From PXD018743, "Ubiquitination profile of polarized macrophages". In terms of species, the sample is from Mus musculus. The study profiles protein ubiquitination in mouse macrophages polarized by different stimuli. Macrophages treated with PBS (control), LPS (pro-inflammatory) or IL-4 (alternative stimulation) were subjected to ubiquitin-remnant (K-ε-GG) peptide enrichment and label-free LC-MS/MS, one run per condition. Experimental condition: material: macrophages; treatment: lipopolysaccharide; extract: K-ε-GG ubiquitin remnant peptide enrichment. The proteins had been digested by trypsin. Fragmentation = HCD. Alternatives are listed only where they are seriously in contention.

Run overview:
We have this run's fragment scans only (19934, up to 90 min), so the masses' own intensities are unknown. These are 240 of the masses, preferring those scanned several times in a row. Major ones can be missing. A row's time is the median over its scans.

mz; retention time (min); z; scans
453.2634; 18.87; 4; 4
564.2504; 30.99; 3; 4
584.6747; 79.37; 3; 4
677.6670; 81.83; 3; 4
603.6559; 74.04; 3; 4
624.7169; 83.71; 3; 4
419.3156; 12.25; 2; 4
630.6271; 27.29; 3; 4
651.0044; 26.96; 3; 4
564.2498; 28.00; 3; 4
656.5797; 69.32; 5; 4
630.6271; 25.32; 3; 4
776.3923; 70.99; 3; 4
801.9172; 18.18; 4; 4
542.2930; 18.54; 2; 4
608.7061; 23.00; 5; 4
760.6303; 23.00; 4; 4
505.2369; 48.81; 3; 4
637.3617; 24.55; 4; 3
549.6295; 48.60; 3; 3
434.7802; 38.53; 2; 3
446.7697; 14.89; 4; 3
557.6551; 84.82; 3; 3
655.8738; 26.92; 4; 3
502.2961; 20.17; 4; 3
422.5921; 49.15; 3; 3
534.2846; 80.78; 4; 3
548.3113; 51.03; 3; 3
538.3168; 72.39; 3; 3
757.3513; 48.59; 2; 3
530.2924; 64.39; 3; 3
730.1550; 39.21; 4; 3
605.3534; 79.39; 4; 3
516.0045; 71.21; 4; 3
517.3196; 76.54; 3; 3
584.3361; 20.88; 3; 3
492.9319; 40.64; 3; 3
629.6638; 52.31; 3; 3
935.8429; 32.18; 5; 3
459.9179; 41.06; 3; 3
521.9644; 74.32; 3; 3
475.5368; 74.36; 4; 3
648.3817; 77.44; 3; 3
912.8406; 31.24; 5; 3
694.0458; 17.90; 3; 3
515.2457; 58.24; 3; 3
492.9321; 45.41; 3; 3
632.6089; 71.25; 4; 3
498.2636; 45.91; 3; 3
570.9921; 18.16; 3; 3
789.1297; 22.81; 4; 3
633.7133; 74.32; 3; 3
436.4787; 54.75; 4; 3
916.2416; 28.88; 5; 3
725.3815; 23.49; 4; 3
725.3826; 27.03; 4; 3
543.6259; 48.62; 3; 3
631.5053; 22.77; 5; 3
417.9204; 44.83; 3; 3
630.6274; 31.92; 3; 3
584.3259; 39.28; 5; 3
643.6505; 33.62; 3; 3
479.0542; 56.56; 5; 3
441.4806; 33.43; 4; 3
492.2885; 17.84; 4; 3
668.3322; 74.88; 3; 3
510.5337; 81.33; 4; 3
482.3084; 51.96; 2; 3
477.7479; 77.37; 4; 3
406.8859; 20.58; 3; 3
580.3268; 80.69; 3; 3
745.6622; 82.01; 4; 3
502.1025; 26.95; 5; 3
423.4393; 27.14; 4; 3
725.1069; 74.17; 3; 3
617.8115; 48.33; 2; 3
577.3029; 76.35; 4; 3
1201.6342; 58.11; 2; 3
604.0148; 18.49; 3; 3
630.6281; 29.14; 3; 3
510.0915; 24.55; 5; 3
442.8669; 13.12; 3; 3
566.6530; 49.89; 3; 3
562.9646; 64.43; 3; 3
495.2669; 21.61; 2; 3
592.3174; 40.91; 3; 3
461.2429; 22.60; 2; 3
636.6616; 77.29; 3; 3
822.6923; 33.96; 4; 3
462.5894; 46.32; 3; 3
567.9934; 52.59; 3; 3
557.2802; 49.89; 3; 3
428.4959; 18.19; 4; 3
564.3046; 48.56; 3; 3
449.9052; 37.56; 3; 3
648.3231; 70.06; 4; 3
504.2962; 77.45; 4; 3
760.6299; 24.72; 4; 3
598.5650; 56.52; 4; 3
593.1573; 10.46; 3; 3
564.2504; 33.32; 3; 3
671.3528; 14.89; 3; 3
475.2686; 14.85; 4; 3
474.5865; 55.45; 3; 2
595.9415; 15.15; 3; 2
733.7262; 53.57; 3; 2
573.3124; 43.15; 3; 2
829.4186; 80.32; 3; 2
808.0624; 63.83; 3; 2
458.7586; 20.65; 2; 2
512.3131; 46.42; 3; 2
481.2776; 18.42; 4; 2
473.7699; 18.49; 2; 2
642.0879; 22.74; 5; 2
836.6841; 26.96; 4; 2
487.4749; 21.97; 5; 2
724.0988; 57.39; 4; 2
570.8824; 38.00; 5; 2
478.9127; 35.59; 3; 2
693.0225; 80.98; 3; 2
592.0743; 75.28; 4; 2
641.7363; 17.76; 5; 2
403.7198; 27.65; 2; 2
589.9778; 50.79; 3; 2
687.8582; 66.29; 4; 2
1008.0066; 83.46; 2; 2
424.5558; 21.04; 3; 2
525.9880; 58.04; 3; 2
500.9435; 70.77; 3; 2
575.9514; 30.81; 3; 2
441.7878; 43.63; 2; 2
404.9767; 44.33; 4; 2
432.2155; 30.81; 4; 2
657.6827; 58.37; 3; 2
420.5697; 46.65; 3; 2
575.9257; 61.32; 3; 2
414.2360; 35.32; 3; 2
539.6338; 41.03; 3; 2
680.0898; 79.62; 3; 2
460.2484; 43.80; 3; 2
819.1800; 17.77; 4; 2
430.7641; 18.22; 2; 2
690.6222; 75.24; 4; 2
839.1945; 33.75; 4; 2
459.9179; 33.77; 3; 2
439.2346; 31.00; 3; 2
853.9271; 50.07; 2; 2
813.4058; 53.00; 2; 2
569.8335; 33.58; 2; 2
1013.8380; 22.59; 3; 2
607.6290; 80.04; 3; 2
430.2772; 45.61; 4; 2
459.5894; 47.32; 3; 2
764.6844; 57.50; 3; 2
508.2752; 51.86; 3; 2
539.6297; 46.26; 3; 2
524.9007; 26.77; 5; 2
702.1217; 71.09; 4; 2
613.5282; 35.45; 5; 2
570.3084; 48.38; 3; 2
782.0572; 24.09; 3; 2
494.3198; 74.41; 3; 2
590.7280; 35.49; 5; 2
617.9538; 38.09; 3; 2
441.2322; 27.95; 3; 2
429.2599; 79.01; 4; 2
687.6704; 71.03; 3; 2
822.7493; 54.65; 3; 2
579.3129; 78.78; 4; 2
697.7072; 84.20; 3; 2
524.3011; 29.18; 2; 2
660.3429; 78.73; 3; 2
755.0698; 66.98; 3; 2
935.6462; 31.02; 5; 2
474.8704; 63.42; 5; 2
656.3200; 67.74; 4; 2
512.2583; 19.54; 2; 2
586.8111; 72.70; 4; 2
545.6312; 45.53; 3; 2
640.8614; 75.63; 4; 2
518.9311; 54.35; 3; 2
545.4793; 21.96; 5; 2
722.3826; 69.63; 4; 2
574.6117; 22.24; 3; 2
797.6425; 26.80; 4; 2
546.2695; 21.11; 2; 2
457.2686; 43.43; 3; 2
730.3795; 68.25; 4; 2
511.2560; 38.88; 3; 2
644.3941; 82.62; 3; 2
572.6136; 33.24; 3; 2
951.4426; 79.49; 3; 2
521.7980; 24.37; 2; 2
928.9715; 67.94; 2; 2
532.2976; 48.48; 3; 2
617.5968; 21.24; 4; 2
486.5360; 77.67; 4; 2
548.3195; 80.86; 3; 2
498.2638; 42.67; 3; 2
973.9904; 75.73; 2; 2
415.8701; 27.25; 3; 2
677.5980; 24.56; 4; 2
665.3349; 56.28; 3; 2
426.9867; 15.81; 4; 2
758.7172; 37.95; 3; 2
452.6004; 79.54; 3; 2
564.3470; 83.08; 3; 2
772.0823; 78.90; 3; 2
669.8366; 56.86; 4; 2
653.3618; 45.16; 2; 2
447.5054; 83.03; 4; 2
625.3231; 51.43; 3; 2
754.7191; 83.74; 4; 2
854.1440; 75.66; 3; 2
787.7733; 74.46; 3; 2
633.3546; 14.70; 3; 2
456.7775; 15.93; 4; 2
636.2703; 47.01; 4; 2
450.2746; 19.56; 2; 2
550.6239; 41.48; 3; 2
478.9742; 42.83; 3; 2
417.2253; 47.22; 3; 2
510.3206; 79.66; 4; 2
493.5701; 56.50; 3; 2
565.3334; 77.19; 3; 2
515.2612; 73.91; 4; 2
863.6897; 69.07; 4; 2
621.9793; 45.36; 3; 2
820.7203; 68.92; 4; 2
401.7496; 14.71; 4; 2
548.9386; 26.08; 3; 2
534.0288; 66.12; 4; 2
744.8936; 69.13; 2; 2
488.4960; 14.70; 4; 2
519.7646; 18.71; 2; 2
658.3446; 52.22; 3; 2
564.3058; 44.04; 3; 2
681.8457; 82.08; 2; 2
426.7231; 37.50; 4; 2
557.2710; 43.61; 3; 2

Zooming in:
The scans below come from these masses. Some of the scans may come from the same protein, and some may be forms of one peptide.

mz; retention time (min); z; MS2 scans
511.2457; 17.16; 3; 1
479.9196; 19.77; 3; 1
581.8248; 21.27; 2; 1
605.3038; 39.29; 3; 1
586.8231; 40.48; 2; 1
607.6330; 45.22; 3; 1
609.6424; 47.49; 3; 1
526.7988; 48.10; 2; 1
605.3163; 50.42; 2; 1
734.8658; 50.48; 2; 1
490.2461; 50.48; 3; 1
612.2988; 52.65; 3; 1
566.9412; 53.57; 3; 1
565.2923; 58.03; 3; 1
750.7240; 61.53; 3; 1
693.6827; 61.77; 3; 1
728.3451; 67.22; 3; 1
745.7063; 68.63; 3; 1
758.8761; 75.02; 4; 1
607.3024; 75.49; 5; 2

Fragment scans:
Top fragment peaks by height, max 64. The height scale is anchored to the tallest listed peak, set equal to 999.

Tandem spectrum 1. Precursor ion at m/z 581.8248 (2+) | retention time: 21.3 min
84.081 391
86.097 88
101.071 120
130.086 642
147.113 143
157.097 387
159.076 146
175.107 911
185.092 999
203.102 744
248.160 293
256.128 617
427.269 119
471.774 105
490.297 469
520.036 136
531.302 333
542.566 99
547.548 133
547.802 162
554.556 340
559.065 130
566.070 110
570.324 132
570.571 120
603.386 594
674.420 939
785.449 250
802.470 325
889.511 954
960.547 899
Leading candidate: TTASQALK[+114.0429]TK, almost certain
From: Cyclin-dependent kinase 7 (Cdk7, Q03147)
Fragment matches: y1 +K 147.113; y2 +T 248.160; y3 +K[+114.0429] 490.297; y4 +L 603.386; y5 +A 674.420; y6 +Q 802.470; y7 +S 889.511; y8 +A 960.547; y9 2+ +T 531.302; b2 +TT 203.102; y1-NH3 130.086; y6-NH3 785.449; y8-H2O 2+ 471.774; b2-H2O 185.092; b3-H2O 256.128; a2 175.107; internal AS 159.076; internal ALK[+114.0429] 427.269; K-NH3 immonium 84.081; L/I immonium 86.097; Q immonium 101.071

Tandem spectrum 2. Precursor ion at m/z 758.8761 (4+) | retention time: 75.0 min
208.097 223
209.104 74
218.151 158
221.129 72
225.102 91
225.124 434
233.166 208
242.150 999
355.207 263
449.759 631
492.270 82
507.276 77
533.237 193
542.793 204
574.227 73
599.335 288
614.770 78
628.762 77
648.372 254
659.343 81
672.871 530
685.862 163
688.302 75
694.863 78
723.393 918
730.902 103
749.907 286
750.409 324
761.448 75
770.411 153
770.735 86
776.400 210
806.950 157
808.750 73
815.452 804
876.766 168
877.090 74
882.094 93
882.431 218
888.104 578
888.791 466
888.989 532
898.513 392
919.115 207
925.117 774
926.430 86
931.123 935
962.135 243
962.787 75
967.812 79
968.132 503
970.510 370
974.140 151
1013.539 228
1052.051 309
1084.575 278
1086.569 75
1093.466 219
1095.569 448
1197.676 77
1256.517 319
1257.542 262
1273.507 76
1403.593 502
Leading candidate: LQEGYDHSYYFIATFIADHIRHHAK, almost certain
From: S-formylglutathione hydrolase (Esd, Q9R0P3)
Fragment matches: y2 +AK 218.151; y3 +H 355.207; y4 +H 492.270; y5 +R 648.372; y6 +I 761.448; y7 +H 898.513; y7 2+ 449.759; y8 +D 1013.539; y8 2+ 507.276; y9 +A 1084.575; y9 2+ 542.793; y10 +I 1197.676; y10 2+ 599.335; y11 2+ +F 672.871; y12 2+ +T 723.393; y14 2+ +IA 815.452; y15 2+ +F 888.989; y16 2+ +Y 970.510; y17 2+ +Y 1052.051; y18 2+ +S 1095.569; y19 3+ +H 776.400; y22 3+ +GYD 888.104; y23 3+ +E 931.123; b2 +LQ 242.150; b9 1093.466; b10 +Y 1256.517; b10 2+ 628.762; b11 +F 1403.593; b24 3+ 962.787; y13-H2O 2+ 749.907; y14-NH3 2+ 806.950; y18-H2O 2+ 1086.569; b2-NH3 225.124; b6-H2O 688.302; internal HA 209.104; y13-H2O 2+ 13C 750.409

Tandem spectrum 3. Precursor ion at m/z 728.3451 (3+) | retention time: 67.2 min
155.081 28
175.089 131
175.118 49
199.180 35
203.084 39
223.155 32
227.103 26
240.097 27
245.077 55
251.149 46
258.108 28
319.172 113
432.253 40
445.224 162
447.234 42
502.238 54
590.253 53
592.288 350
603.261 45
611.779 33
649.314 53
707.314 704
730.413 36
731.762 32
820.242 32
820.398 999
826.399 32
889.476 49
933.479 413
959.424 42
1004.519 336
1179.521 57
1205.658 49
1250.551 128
Leading candidate: AMK[+114.0429]GFGTDEQAIIDC[+57.0215]LGSR, almost certain
From: Annexin A11 (Anxa11, P97384)
Fragment matches: y1 +R 175.118; y3 +GS 319.172; y4 +L 432.253; y5 +C[+57.0215] 592.288; y6 +D 707.314; y7 +I 820.398; y8 +I 933.479; y9 +A 1004.519; b2 +AM 203.084; b3 +K[+114.0429] 445.224; b4 +G 502.238; b5 +F 649.314; b10 1179.521; b10 2+ 590.253; b11 +A 1250.551; a2 175.089; internal EQ-H2O 240.097; internal DE 245.077; internal EQ 258.108; internal K[+114.0429]GF 447.234

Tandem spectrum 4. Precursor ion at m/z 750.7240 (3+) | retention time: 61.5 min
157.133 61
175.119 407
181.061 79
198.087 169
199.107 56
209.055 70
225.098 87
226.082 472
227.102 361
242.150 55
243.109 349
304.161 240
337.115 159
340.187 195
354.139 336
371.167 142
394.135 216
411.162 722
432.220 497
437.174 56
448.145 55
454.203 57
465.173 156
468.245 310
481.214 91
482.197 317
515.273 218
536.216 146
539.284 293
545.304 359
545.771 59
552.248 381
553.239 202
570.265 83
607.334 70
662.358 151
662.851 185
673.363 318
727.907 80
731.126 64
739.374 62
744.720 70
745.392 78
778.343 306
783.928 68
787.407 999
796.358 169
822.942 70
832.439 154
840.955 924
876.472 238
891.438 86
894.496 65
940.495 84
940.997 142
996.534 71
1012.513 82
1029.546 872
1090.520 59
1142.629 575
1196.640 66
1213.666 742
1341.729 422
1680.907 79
Leading candidate: QNQGAAPEIQALK[+114.0429]NQLQER, almost certain
From: Protein Hook homolog 3 (Hook3, Q8BUK6)
Fragment matches: y1 +R 175.119; y2 +E 304.161; y3 +Q 432.220; y4 +L 545.304; y5 +Q 673.363; y6 +N 787.407; y7 +K[+114.0429] 1029.546; y7 2+ 515.273; y8 +L 1142.629; y9 +A 1213.666; y9 2+ 607.334; y10 +Q 1341.729; y11 2+ +I 727.907; y13 +PE 1680.907; y13 2+ 840.955; y14 2+ +A 876.472; y16 2+ +GA 940.495; b2 +QN 243.109; b3 +Q 371.167; b6 +GAA 570.265; b8 +PE 796.358; y7-NH3 1012.513; y9-NH3 1196.640; y10-H2O 2+ 662.358; y10-NH3 2+ 662.851; y13-NH3 2+ 832.439; b2-H2O 225.098; b2-NH3 226.082; b3-NH3 354.139; b4-NH3 411.162; b5-H2O 481.214; b5-NH3 482.197; b6-H2O 552.248; b6-NH3 553.239; b8-H2O 778.343; b9-H2O 891.438; b11-H2O 1090.520; parent-H2O 3+ 744.720; internal PE-CO 199.107; internal PE 227.102; internal IQ 242.150; internal PEI 340.187; internal PEIQ 468.245; internal PEIQA 539.284; y16 2+ 13C 940.997

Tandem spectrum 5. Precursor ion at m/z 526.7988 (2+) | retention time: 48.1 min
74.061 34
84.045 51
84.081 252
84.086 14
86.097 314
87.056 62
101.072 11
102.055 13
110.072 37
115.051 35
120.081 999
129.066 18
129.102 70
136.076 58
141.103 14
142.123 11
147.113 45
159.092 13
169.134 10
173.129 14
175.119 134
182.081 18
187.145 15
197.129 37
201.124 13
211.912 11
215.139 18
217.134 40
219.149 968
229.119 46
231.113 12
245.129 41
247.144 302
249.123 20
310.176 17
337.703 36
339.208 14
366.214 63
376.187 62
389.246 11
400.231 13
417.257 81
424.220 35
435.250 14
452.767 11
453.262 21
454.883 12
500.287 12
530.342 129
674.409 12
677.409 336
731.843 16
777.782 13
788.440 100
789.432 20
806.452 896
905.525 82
Leading candidate: FVEFLK[+114.0429]R, almost certain
From: Importin subunit alpha-5 (Kpna1, Q60960) (or a close relative)
Fragment matches: y1 +R 175.119; y2 +K[+114.0429] 417.257; y3 +L 530.342; y4 +F 677.409; y4 2+ 339.208; y5 +E 806.452; y6 +V 905.525; y6 2+ 453.262; b2 +FV 247.144; b3 +E 376.187; y2-NH3 400.231; y5-H2O 788.440; y5-NH3 789.432; a2 219.149; internal VE-CO 201.124; internal VE 229.119; E-H2O immonium 84.045; L/I immonium 86.097; E immonium 102.055; F immonium 120.081

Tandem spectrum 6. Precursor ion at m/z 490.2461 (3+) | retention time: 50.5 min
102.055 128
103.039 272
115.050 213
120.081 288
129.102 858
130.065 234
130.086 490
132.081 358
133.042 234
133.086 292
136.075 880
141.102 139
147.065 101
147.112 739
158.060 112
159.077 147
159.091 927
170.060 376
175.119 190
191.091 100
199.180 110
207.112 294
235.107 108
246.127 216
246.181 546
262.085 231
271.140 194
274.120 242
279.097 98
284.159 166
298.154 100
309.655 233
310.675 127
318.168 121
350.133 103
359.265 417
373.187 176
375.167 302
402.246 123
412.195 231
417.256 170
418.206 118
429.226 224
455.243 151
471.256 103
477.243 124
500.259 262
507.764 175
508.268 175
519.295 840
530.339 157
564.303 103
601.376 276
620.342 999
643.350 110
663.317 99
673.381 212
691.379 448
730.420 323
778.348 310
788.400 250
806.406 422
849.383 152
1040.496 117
Leading candidate: WK[+114.0429]AYDATC[+57.0215]LVK, almost certain
From: S-formylglutathione hydrolase (Esd, Q9R0P3)
Fragment matches: y1 +K 147.112; y2 +V 246.181; y3 +L 359.265; y4 +C[+57.0215] 519.295; y5 +T 620.342; y5 2+ 310.675; y6 +A 691.379; y7 +D 806.406; y9 +AY 1040.496; b2 +WK[+114.0429] 429.226; b3 +A 500.259; b4 +Y 663.317; b5 +D 778.348; b6 +A 849.383; y1-H2O 129.102; y1-NH3 130.086; y7-H2O 788.400; b2-NH3 412.195; internal AY-CO 207.112; internal AY 235.107; internal C[+57.0215]L-CO 246.127; internal TC[+57.0215] 262.085; internal C[+57.0215]L 274.120; internal YD 279.097; internal AYD 350.133; internal C[+57.0215]LV 373.187; internal TC[+57.0215]L 375.167; internal K[+114.0429]AY 477.243; C(cam) immonium 133.042; Y immonium 136.075; W immonium 159.091

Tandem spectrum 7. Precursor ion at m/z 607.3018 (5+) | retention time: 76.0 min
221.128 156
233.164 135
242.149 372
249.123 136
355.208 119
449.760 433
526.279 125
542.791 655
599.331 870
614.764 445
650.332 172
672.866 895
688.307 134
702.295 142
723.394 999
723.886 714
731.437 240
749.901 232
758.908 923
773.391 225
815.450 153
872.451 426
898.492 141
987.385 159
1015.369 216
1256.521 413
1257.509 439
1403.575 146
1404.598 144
Same neutral mass as scan 2, in a different charge state. Recurring here: that scan's b11, y3, y7 2+, y9 2+, y10 2+, y11 2+, y12 2+ and y14 2+.
Leading candidate: LQEGYDHSYYFIATFIADHIRHHAK, highly likely
From: S-formylglutathione hydrolase (Esd, Q9R0P3)
Fragment matches: y3 +HAK 355.208; y7 2+ 449.760; y9 2+ +AD 542.791; y10 2+ +I 599.331; y11 2+ +F 672.866; y12 2+ +T 723.394; y13 2+ +A 758.908; y14 2+ +I 815.450; b2 +LQ 242.149; b10 1256.521; b11 +F 1403.575; b11 2+ 702.295; y13-H2O 2+ 749.901; internal TF-CO 221.128; internal TF 249.123

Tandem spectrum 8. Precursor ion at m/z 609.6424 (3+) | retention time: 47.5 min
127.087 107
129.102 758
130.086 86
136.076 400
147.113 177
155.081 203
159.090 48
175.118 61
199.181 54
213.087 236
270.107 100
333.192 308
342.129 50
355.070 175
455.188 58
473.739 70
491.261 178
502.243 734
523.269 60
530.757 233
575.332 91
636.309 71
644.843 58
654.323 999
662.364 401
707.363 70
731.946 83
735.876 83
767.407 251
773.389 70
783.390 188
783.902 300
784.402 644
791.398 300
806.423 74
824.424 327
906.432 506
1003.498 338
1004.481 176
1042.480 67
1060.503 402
Leading candidate: KAFSGYLGPDESK[+114.0429]WK, almost certain
From: S-formylglutathione hydrolase (Esd, Q9R0P3)
Fragment matches: y1 +K 147.113; y2 +W 333.192; y3 +K[+114.0429] 575.332; y4 +S 662.364; y5 +E 791.398; y6 +D 906.432; y7 2+ +P 502.243; y8 +G 1060.503; y8 2+ 530.757; b5 491.261; b6 +Y 654.323; b7 +L 767.407; b8 +G 824.424; y1-H2O 129.102; y1-NH3 130.086; y5-H2O 773.389; y8-H2O 1042.480; b6-H2O 636.309; b8-H2O 806.423; internal GP-CO 127.087; internal GP 155.081; internal PD 213.087; internal GPD 270.107; internal PDE 342.129; Y immonium 136.076; W immonium 159.090

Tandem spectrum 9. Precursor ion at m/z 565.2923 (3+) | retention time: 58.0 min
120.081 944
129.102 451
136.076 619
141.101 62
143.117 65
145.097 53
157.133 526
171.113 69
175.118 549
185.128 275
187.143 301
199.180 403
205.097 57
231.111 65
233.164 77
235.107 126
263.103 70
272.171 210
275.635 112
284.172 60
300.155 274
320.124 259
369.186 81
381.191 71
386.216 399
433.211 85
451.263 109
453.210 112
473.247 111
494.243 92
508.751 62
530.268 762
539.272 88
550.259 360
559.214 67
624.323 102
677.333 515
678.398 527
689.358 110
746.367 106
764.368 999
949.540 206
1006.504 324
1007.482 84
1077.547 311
Leading candidate: LADFGLAK[+114.0429]SFGSPNR, almost certain
From: Cyclin-dependent kinase 7 (Cdk7, Q03147)
Fragment matches: y1 +R 175.118; y3 +PN 386.216; y4 +S 473.247; y5 +G 530.268; y6 +F 677.333; y7 +S 764.368; y8 +K[+114.0429] 1006.504; y9 +A 1077.547; y9 2+ 539.272; y11 2+ +GL 624.323; b2 +LA 185.128; b3 +D 300.155; y3-NH3 369.186; a2 157.133; internal GL-CO 143.117; internal GL 171.113; internal FG 205.097; internal SF 235.107; internal DF 263.103; internal DFG 320.124; internal DFGL 433.211; F immonium 120.081

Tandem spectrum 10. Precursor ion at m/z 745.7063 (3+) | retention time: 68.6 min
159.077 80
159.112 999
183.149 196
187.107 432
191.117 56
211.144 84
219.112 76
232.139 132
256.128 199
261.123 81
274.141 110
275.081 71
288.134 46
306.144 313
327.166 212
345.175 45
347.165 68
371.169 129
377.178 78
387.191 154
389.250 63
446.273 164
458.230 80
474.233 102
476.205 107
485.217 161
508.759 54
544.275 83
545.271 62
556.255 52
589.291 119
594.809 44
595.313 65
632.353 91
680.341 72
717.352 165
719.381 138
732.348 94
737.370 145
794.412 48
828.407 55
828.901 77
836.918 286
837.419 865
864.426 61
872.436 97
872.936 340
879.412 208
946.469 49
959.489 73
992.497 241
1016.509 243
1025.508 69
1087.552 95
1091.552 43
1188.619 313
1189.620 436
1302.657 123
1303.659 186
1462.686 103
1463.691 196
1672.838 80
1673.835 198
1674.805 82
Leading candidate: SVSAFAPIC[+57.0215]NPVLC[+57.0215]SWGK[+114.0429]K, almost certain
From: S-formylglutathione hydrolase (Esd, Q9R0P3)
Fragment matches: y2 +K[+114.0429]K 389.250; y3 +G 446.273; y4 +W 632.353; y5 +S 719.381; y6 +C[+57.0215] 879.412; y7 +L 992.497; y8 +V 1091.552; y9 +P 1188.619; y9 2+ 594.809; y10 +N 1302.657; y11 +C[+57.0215] 1462.686; y13 +PI 1672.838; y13 2+ 836.918; y14 2+ +A 872.436; b2 +SV 187.107; b3 +S 274.141; b4 +A 345.175; y13-NH3 2+ 828.407; b3-H2O 256.128; b4-H2O 327.166; b5-H2O 474.233; b6-H2O 545.271; a2 159.112; internal SA 159.077; internal PI-CO 183.149; internal AF-CO 191.117; internal PI 211.144; internal AF 219.112; internal C[+57.0215]N 275.081; internal SAF-H2O 288.134; internal SAF 306.144; internal SAFA 377.178; internal PIC[+57.0215]N 485.217; y9 13C 1189.620; y10 13C 1303.659

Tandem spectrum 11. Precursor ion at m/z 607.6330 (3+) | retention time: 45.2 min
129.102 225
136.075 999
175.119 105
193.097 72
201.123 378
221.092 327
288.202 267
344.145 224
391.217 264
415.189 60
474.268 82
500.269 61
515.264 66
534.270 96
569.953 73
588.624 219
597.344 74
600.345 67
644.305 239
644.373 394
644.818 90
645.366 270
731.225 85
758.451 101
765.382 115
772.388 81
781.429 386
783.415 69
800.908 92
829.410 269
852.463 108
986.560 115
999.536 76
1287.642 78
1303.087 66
Leading candidate: YGAK[+114.0429]C[+57.0215]QFAHGLGELR, almost certain
From: mRNA decay activator protein ZFP36 (Zfp36, P22893)
Fragment matches: y1 +R 175.119; y2 +L 288.202; y4 +GE 474.268; y6 +GL 644.373; y7 +H 781.429; y7 2+ 391.217; y8 +A 852.463; y9 +F 999.536; y9 2+ 500.269; y11 +C[+57.0215]Q 1287.642; y11 2+ 644.305; y12 2+ +K[+114.0429] 765.382; y13 2+ +A 800.908; y14 2+ +G 829.410; b2 +YG 221.092; b4 +AK[+114.0429] 534.270; a2 193.097; Y immonium 136.075

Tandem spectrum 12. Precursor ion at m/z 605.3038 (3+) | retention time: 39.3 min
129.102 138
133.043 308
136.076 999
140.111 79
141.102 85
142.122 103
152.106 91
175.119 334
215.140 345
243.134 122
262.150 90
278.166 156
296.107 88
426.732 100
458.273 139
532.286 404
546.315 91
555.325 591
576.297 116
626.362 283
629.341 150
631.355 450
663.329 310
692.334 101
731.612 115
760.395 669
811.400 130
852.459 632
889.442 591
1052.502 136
Leading candidate: IEC[+57.0215]GPK[+114.0429]YPEAPPSVR, highly likely
From: Ubiquitin-conjugating enzyme E2 variant 1 (Ube2v1, Q9CZY3)
Fragment matches: y1 +R 175.119; y4 +PSV 458.273; y5 +P 555.325; y5 2+ 278.166; y6 +A 626.362; y8 +PE 852.459; y8 2+ 426.732; b2 +IE 243.134; a2 215.140; C(cam) immonium 133.043; Y immonium 136.076

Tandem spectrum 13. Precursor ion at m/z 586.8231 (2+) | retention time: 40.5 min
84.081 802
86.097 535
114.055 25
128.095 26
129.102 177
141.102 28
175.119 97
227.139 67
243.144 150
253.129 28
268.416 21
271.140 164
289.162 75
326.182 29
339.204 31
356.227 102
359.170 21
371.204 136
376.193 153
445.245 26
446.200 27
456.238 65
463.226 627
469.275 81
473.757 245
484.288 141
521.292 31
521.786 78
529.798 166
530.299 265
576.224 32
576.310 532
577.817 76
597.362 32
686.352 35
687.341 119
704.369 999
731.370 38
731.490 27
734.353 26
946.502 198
Leading candidate: [+42.0106]-ALK[+114.0429]QISSNR, almost certain
From: S-formylglutathione hydrolase (Esd, Q9R0P3)
Fragment matches: y1 +R 175.119; y2 +N 289.162; y3 +S 376.193; y4 +S 463.226; y5 +I 576.310; y6 +Q 704.369; y7 +K[+114.0429] 946.502; y7 2+ 473.757; y8 2+ +L 530.299; b1 +[+42.0106]-A 114.055; b2 +L 227.139; b3 +K[+114.0429] 469.275; y3-NH3 359.170; y4-NH3 446.200; y6-H2O 686.352; y6-NH3 687.341; y8-H2O 2+ 521.292; y8-NH3 2+ 521.786; parent-H2O 2+ 577.817; internal LK[+114.0429] 356.227; internal K[+114.0429]Q 371.204; internal LK[+114.0429]Q 484.288; L/I immonium 86.097

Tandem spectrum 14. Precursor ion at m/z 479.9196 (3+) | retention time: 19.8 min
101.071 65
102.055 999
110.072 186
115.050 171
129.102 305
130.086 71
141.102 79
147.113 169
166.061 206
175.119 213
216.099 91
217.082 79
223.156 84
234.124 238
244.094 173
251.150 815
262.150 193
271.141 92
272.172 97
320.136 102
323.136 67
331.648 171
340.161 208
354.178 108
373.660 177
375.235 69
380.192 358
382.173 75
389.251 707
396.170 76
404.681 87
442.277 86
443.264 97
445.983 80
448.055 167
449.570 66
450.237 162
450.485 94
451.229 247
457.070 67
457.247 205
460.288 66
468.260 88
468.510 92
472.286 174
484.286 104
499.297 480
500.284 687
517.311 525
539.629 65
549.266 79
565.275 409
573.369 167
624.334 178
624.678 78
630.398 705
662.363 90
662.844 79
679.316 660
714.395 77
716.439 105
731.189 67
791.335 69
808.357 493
Leading candidate: LHEANNELQK[+114.0429]K, almost certain
From: Protein Hook homolog 3 (Hook3, Q8BUK6)
Fragment matches: y1 +K 147.113; y2 +K[+114.0429] 389.251; y3 +Q 517.311; y4 +L 630.398; b2 +LH 251.150; b3 +E 380.192; b4 +A 451.229; b5 +N 565.275; b6 +N 679.316; b6 2+ 340.161; b7 +E 808.357; b7 2+ 404.681; y1-H2O 129.102; y1-NH3 130.086; y3-H2O 499.297; y3-NH3 500.284; b6-NH3 2+ 331.648; b7-NH3 791.335; b7-NH3 2+ 396.170; a2 223.156; internal NE-CO 216.099; internal NE 244.094; internal LQK[+114.0429] 484.286; Q immonium 101.071; E immonium 102.055; H immonium 110.072

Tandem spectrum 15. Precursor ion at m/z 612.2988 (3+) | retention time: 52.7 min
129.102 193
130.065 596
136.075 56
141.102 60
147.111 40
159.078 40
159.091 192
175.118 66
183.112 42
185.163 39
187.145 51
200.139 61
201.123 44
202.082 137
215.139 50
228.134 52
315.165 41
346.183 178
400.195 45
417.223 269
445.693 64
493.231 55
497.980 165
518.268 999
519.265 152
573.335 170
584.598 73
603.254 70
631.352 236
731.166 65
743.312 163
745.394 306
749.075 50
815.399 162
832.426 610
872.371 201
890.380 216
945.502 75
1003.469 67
Leading candidate: K[+114.0429]EAC[+57.0215]WTISNITAGNR, almost certain
From: Importin subunit alpha-5 (Kpna1, Q60960) (or a close relative)
Fragment matches: y1 +R 175.118; y3 +GN 346.183; y4 +A 417.223; y5 +T 518.268; y6 +I 631.352; y7 +N 745.394; y8 +S 832.426; y9 +I 945.502; b4 603.254; b6 +WT 890.380; b6 2+ 445.693; b7 +I 1003.469; y4-NH3 400.195; y8-NH3 815.399; b6-H2O 872.371; b7-H2O 2+ 493.231; internal IS-H2O 183.112; internal TI-CO 187.145; internal NI-CO 200.139; internal IS 201.123; internal SN 202.082; internal TI 215.139; internal NI 228.134; internal ISN 315.165; W immonium 159.091

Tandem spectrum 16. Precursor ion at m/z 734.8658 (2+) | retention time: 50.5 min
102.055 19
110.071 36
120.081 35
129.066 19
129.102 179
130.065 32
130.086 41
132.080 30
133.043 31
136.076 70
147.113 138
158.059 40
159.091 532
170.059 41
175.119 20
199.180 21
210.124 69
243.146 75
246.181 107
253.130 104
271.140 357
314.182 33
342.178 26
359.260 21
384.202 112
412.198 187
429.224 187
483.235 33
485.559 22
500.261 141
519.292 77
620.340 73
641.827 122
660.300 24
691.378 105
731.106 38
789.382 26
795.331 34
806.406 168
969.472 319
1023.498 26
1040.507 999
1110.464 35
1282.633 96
Same neutral mass as scan 6, at another charge and at about the same time. Recurring here: that scan's y1, y2, y3, y4, y5, y6, y7 and y9.
Leading candidate: WK[+114.0429]AYDATC[+57.0215]LVK, almost certain
From: S-formylglutathione hydrolase (Esd, Q9R0P3)
Fragment matches: y1 +K 147.113; y2 +V 246.181; y3 +L 359.260; y4 +C[+57.0215] 519.292; y5 +T 620.340; y6 +A 691.378; y7 +D 806.406; y8 +Y 969.472; y9 +A 1040.507; y10 +K[+114.0429] 1282.633; y10 2+ 641.827; b2 +WK[+114.0429] 429.224; b3 +A 500.261; b8 1110.464; y1-H2O 129.102; y1-NH3 130.086; y7-NH3 789.382; b2-NH3 412.198; b3-NH3 483.235; internal K[+114.0429]A 314.182; C(cam) immonium 133.043; Y immonium 136.076; W immonium 159.091

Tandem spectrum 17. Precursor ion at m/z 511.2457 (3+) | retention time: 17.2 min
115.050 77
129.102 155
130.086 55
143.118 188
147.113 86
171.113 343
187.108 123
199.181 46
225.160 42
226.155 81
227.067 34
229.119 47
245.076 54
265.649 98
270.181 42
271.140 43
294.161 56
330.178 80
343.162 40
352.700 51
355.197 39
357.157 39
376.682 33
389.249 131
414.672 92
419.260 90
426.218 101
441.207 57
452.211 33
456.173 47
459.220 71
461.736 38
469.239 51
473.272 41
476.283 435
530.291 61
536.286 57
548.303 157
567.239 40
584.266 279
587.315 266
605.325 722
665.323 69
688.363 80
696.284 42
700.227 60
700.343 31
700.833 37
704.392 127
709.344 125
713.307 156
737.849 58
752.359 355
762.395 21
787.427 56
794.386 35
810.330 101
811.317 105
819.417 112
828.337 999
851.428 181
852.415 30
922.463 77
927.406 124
Leading candidate: KPENDEDVESK[+114.0429]K, almost certain
From: Zinc transporter ZIP6 (Slc39a6, Q8C145)
Fragment matches: y1 +K 147.113; y2 +K[+114.0429] 389.249; y3 +S 476.283; y4 +E 605.325; y5 +V 704.392; y5 2+ 352.700; y6 +D 819.417; b2 +KP 226.155; b3 +E 355.197; b4 +N 469.239; b5 +D 584.266; b6 +E 713.307; b6 2+ 357.157; b7 +D 828.337; b7 2+ 414.672; b8 +V 927.406; y1-H2O 129.102; y1-NH3 130.086; y4-H2O 587.315; y4-H2O 2+ 294.161; b4-NH3 452.211; b5-NH3 567.239; b6-NH3 696.284; b7-H2O 810.330; b7-NH3 811.317; internal DE-H2O 227.067; internal VE 229.119; internal DE 245.076; internal SK[+114.0429] 330.178; internal ESK[+114.0429]-H2O 441.207; internal PEND 456.173; internal ESK[+114.0429] 459.220

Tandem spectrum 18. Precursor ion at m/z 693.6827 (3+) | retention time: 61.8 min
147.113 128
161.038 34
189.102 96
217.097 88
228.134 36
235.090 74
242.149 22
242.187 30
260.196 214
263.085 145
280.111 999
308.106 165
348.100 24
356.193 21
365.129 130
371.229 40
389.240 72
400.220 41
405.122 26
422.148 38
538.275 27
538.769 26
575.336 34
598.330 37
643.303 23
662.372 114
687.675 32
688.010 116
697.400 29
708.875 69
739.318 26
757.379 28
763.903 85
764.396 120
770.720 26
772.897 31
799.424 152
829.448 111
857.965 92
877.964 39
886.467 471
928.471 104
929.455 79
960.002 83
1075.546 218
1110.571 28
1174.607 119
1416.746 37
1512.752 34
Leading candidate: C[+57.0215]FGGLQK[+114.0429]VFEHSSVELK, almost certain
From: S-formylglutathione hydrolase (Esd, Q9R0P3)
Fragment matches: y1 +K 147.113; y2 +L 260.196; y3 +E 389.240; y5 +SV 575.336; y6 +S 662.372; y7 +H 799.424; y7 2+ 400.220; y8 +E 928.471; y9 +F 1075.546; y9 2+ 538.275; y10 +V 1174.607; y11 +K[+114.0429] 1416.746; y11 2+ 708.875; y12 2+ +Q 772.897; y13 2+ +L 829.448; y14 2+ +G 857.965; y15 2+ +G 886.467; y16 2+ +F 960.002; b2 +C[+57.0215]F 308.106; b3 +G 365.129; b4 +G 422.148; y2-H2O 242.187; y3-H2O 371.229; y12-H2O 2+ 763.903; y12-NH3 2+ 764.396; y15-NH3 2+ 877.964; a2 280.111; parent-H2O 3+ 687.675; parent-NH3 3+ 688.010; internal GGL 228.134; internal LQ 242.149; internal GGLQ 356.193

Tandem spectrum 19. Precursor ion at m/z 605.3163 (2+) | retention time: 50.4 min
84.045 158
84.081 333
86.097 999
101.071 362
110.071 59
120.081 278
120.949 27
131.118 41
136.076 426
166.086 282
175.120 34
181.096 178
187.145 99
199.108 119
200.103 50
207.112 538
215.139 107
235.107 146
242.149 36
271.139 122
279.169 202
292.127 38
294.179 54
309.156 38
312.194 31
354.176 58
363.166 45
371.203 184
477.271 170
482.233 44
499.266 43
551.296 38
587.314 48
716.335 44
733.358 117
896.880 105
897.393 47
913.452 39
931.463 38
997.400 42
Leading candidate: unidentified

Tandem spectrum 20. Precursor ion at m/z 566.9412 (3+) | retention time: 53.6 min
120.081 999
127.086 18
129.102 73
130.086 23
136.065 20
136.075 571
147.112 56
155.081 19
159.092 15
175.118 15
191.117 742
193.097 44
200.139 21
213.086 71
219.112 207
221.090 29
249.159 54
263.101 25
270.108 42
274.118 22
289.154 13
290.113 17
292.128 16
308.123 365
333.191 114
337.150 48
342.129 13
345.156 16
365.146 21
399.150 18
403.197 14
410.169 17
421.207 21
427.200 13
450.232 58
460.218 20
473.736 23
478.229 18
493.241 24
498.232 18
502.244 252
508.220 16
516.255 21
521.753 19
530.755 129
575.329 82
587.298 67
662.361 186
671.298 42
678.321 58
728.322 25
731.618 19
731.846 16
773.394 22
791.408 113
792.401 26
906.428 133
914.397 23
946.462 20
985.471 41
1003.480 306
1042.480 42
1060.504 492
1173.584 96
Relative to scan 8, the neutral mass is about 128.10 Da lighter. Recurring here: that scan's y2, y3, y4, y5, y6, y7 2+, y8 and y8 2+.
Leading candidate: AFSGYLGPDESK[+114.0429]WK, almost certain
From: S-formylglutathione hydrolase (Esd, Q9R0P3)
Fragment matches: y1 +K 147.112; y2 +W 333.191; y3 +K[+114.0429] 575.329; y4 +S 662.361; y5 +E 791.408; y6 +D 906.428; y7 +P 1003.480; y7 2+ 502.244; y8 +G 1060.504; y8 2+ 530.755; y9 +L 1173.584; y9 2+ 587.298; b2 +AF 219.112; y1-H2O 129.102; y1-NH3 130.086; y5-H2O 773.394; y7-H2O 985.471; y7-H2O 2+ 493.241; y8-H2O 2+ 521.753; y12-H2O 2+ 731.846; b4-H2O 345.156; b5-H2O 508.220; b7-H2O 678.321; a2 191.117; internal GP-CO 127.086; internal GP 155.081; internal GY-CO 193.097; internal PD 213.086; internal GY 221.090; internal GPD 270.108; internal FSG-H2O 274.118; internal SGY-H2O 290.113; internal FSG 292.128; internal SGY 308.123; internal PDE 342.129; internal GPDE 399.150; internal SGYL 421.207; internal SK[+114.0429]W 516.255; internal PDESK[+114.0429] 671.298; F immonium 120.081; Y immonium 136.075; W immonium 159.092

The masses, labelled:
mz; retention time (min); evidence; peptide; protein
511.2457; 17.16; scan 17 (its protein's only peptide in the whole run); KPENDEDVESK[+114.0429]K; Slc39a6 (rests on one peptide)
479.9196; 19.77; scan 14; LHEANNELQK[+114.0429]K; Hook3
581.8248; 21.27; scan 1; TTASQALK[+114.0429]TK; Cdk7
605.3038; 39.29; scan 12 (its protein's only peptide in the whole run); IEC[+57.0215]GPK[+114.0429]YPEAPPSVR; Ube2v1 (rests on one peptide)
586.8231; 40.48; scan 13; [+42.0106]-ALK[+114.0429]QISSNR; Esd
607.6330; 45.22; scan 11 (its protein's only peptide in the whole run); YGAK[+114.0429]C[+57.0215]QFAHGLGELR; Zfp36 (rests on one peptide)
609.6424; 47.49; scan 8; KAFSGYLGPDESK[+114.0429]WK; Esd
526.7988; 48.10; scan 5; FVEFLK[+114.0429]R; Kpna1 (or a close relative)
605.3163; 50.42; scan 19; unlabelled; -
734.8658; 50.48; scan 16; WK[+114.0429]AYDATC[+57.0215]LVK; Esd
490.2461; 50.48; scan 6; WK[+114.0429]AYDATC[+57.0215]LVK; Esd
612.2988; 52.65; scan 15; K[+114.0429]EAC[+57.0215]WTISNITAGNR; Kpna1 (or a close relative)
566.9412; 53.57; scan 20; AFSGYLGPDESK[+114.0429]WK; Esd
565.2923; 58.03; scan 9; LADFGLAK[+114.0429]SFGSPNR; Cdk7
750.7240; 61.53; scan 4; QNQGAAPEIQALK[+114.0429]NQLQER; Hook3
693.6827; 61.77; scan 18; C[+57.0215]FGGLQK[+114.0429]VFEHSSVELK; Esd
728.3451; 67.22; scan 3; AMK[+114.0429]GFGTDEQAIIDC[+57.0215]LGSR; Anxa11
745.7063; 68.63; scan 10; SVSAFAPIC[+57.0215]NPVLC[+57.0215]SWGK[+114.0429]K; Esd
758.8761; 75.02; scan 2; LQEGYDHSYYFIATFIADHIRHHAK; Esd
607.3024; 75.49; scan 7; LQEGYDHSYYFIATFIADHIRHHAK; Esd

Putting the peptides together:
- Scans 1 and 9: 2 peptides of Cyclin-dependent kinase 7 (Cdk7, Q03147). These scans cover residues 153-167 and 284-293 of its 346 residues.
- Scans 2, 6, 7, 8, 10, 13, 16, 18 and 20: 7 peptides of S-formylglutathione hydrolase (Esd, Q9R0P3). These scans cover residues 2-27, 168-209 and 254-278 of its 282 residues.
- Scans 4 and 14: 2 peptides of Protein Hook homolog 3 (Hook3, Q8BUK6). These scans cover residues 555-565 and 622-640 of its 718 residues.
- Scans 5 and 15: 2 peptides of Importin subunit alpha-5 (Kpna1, Q60960). These scans cover residues 131-137 and 356-370 of its 538 residues. Each could also come from a close relative.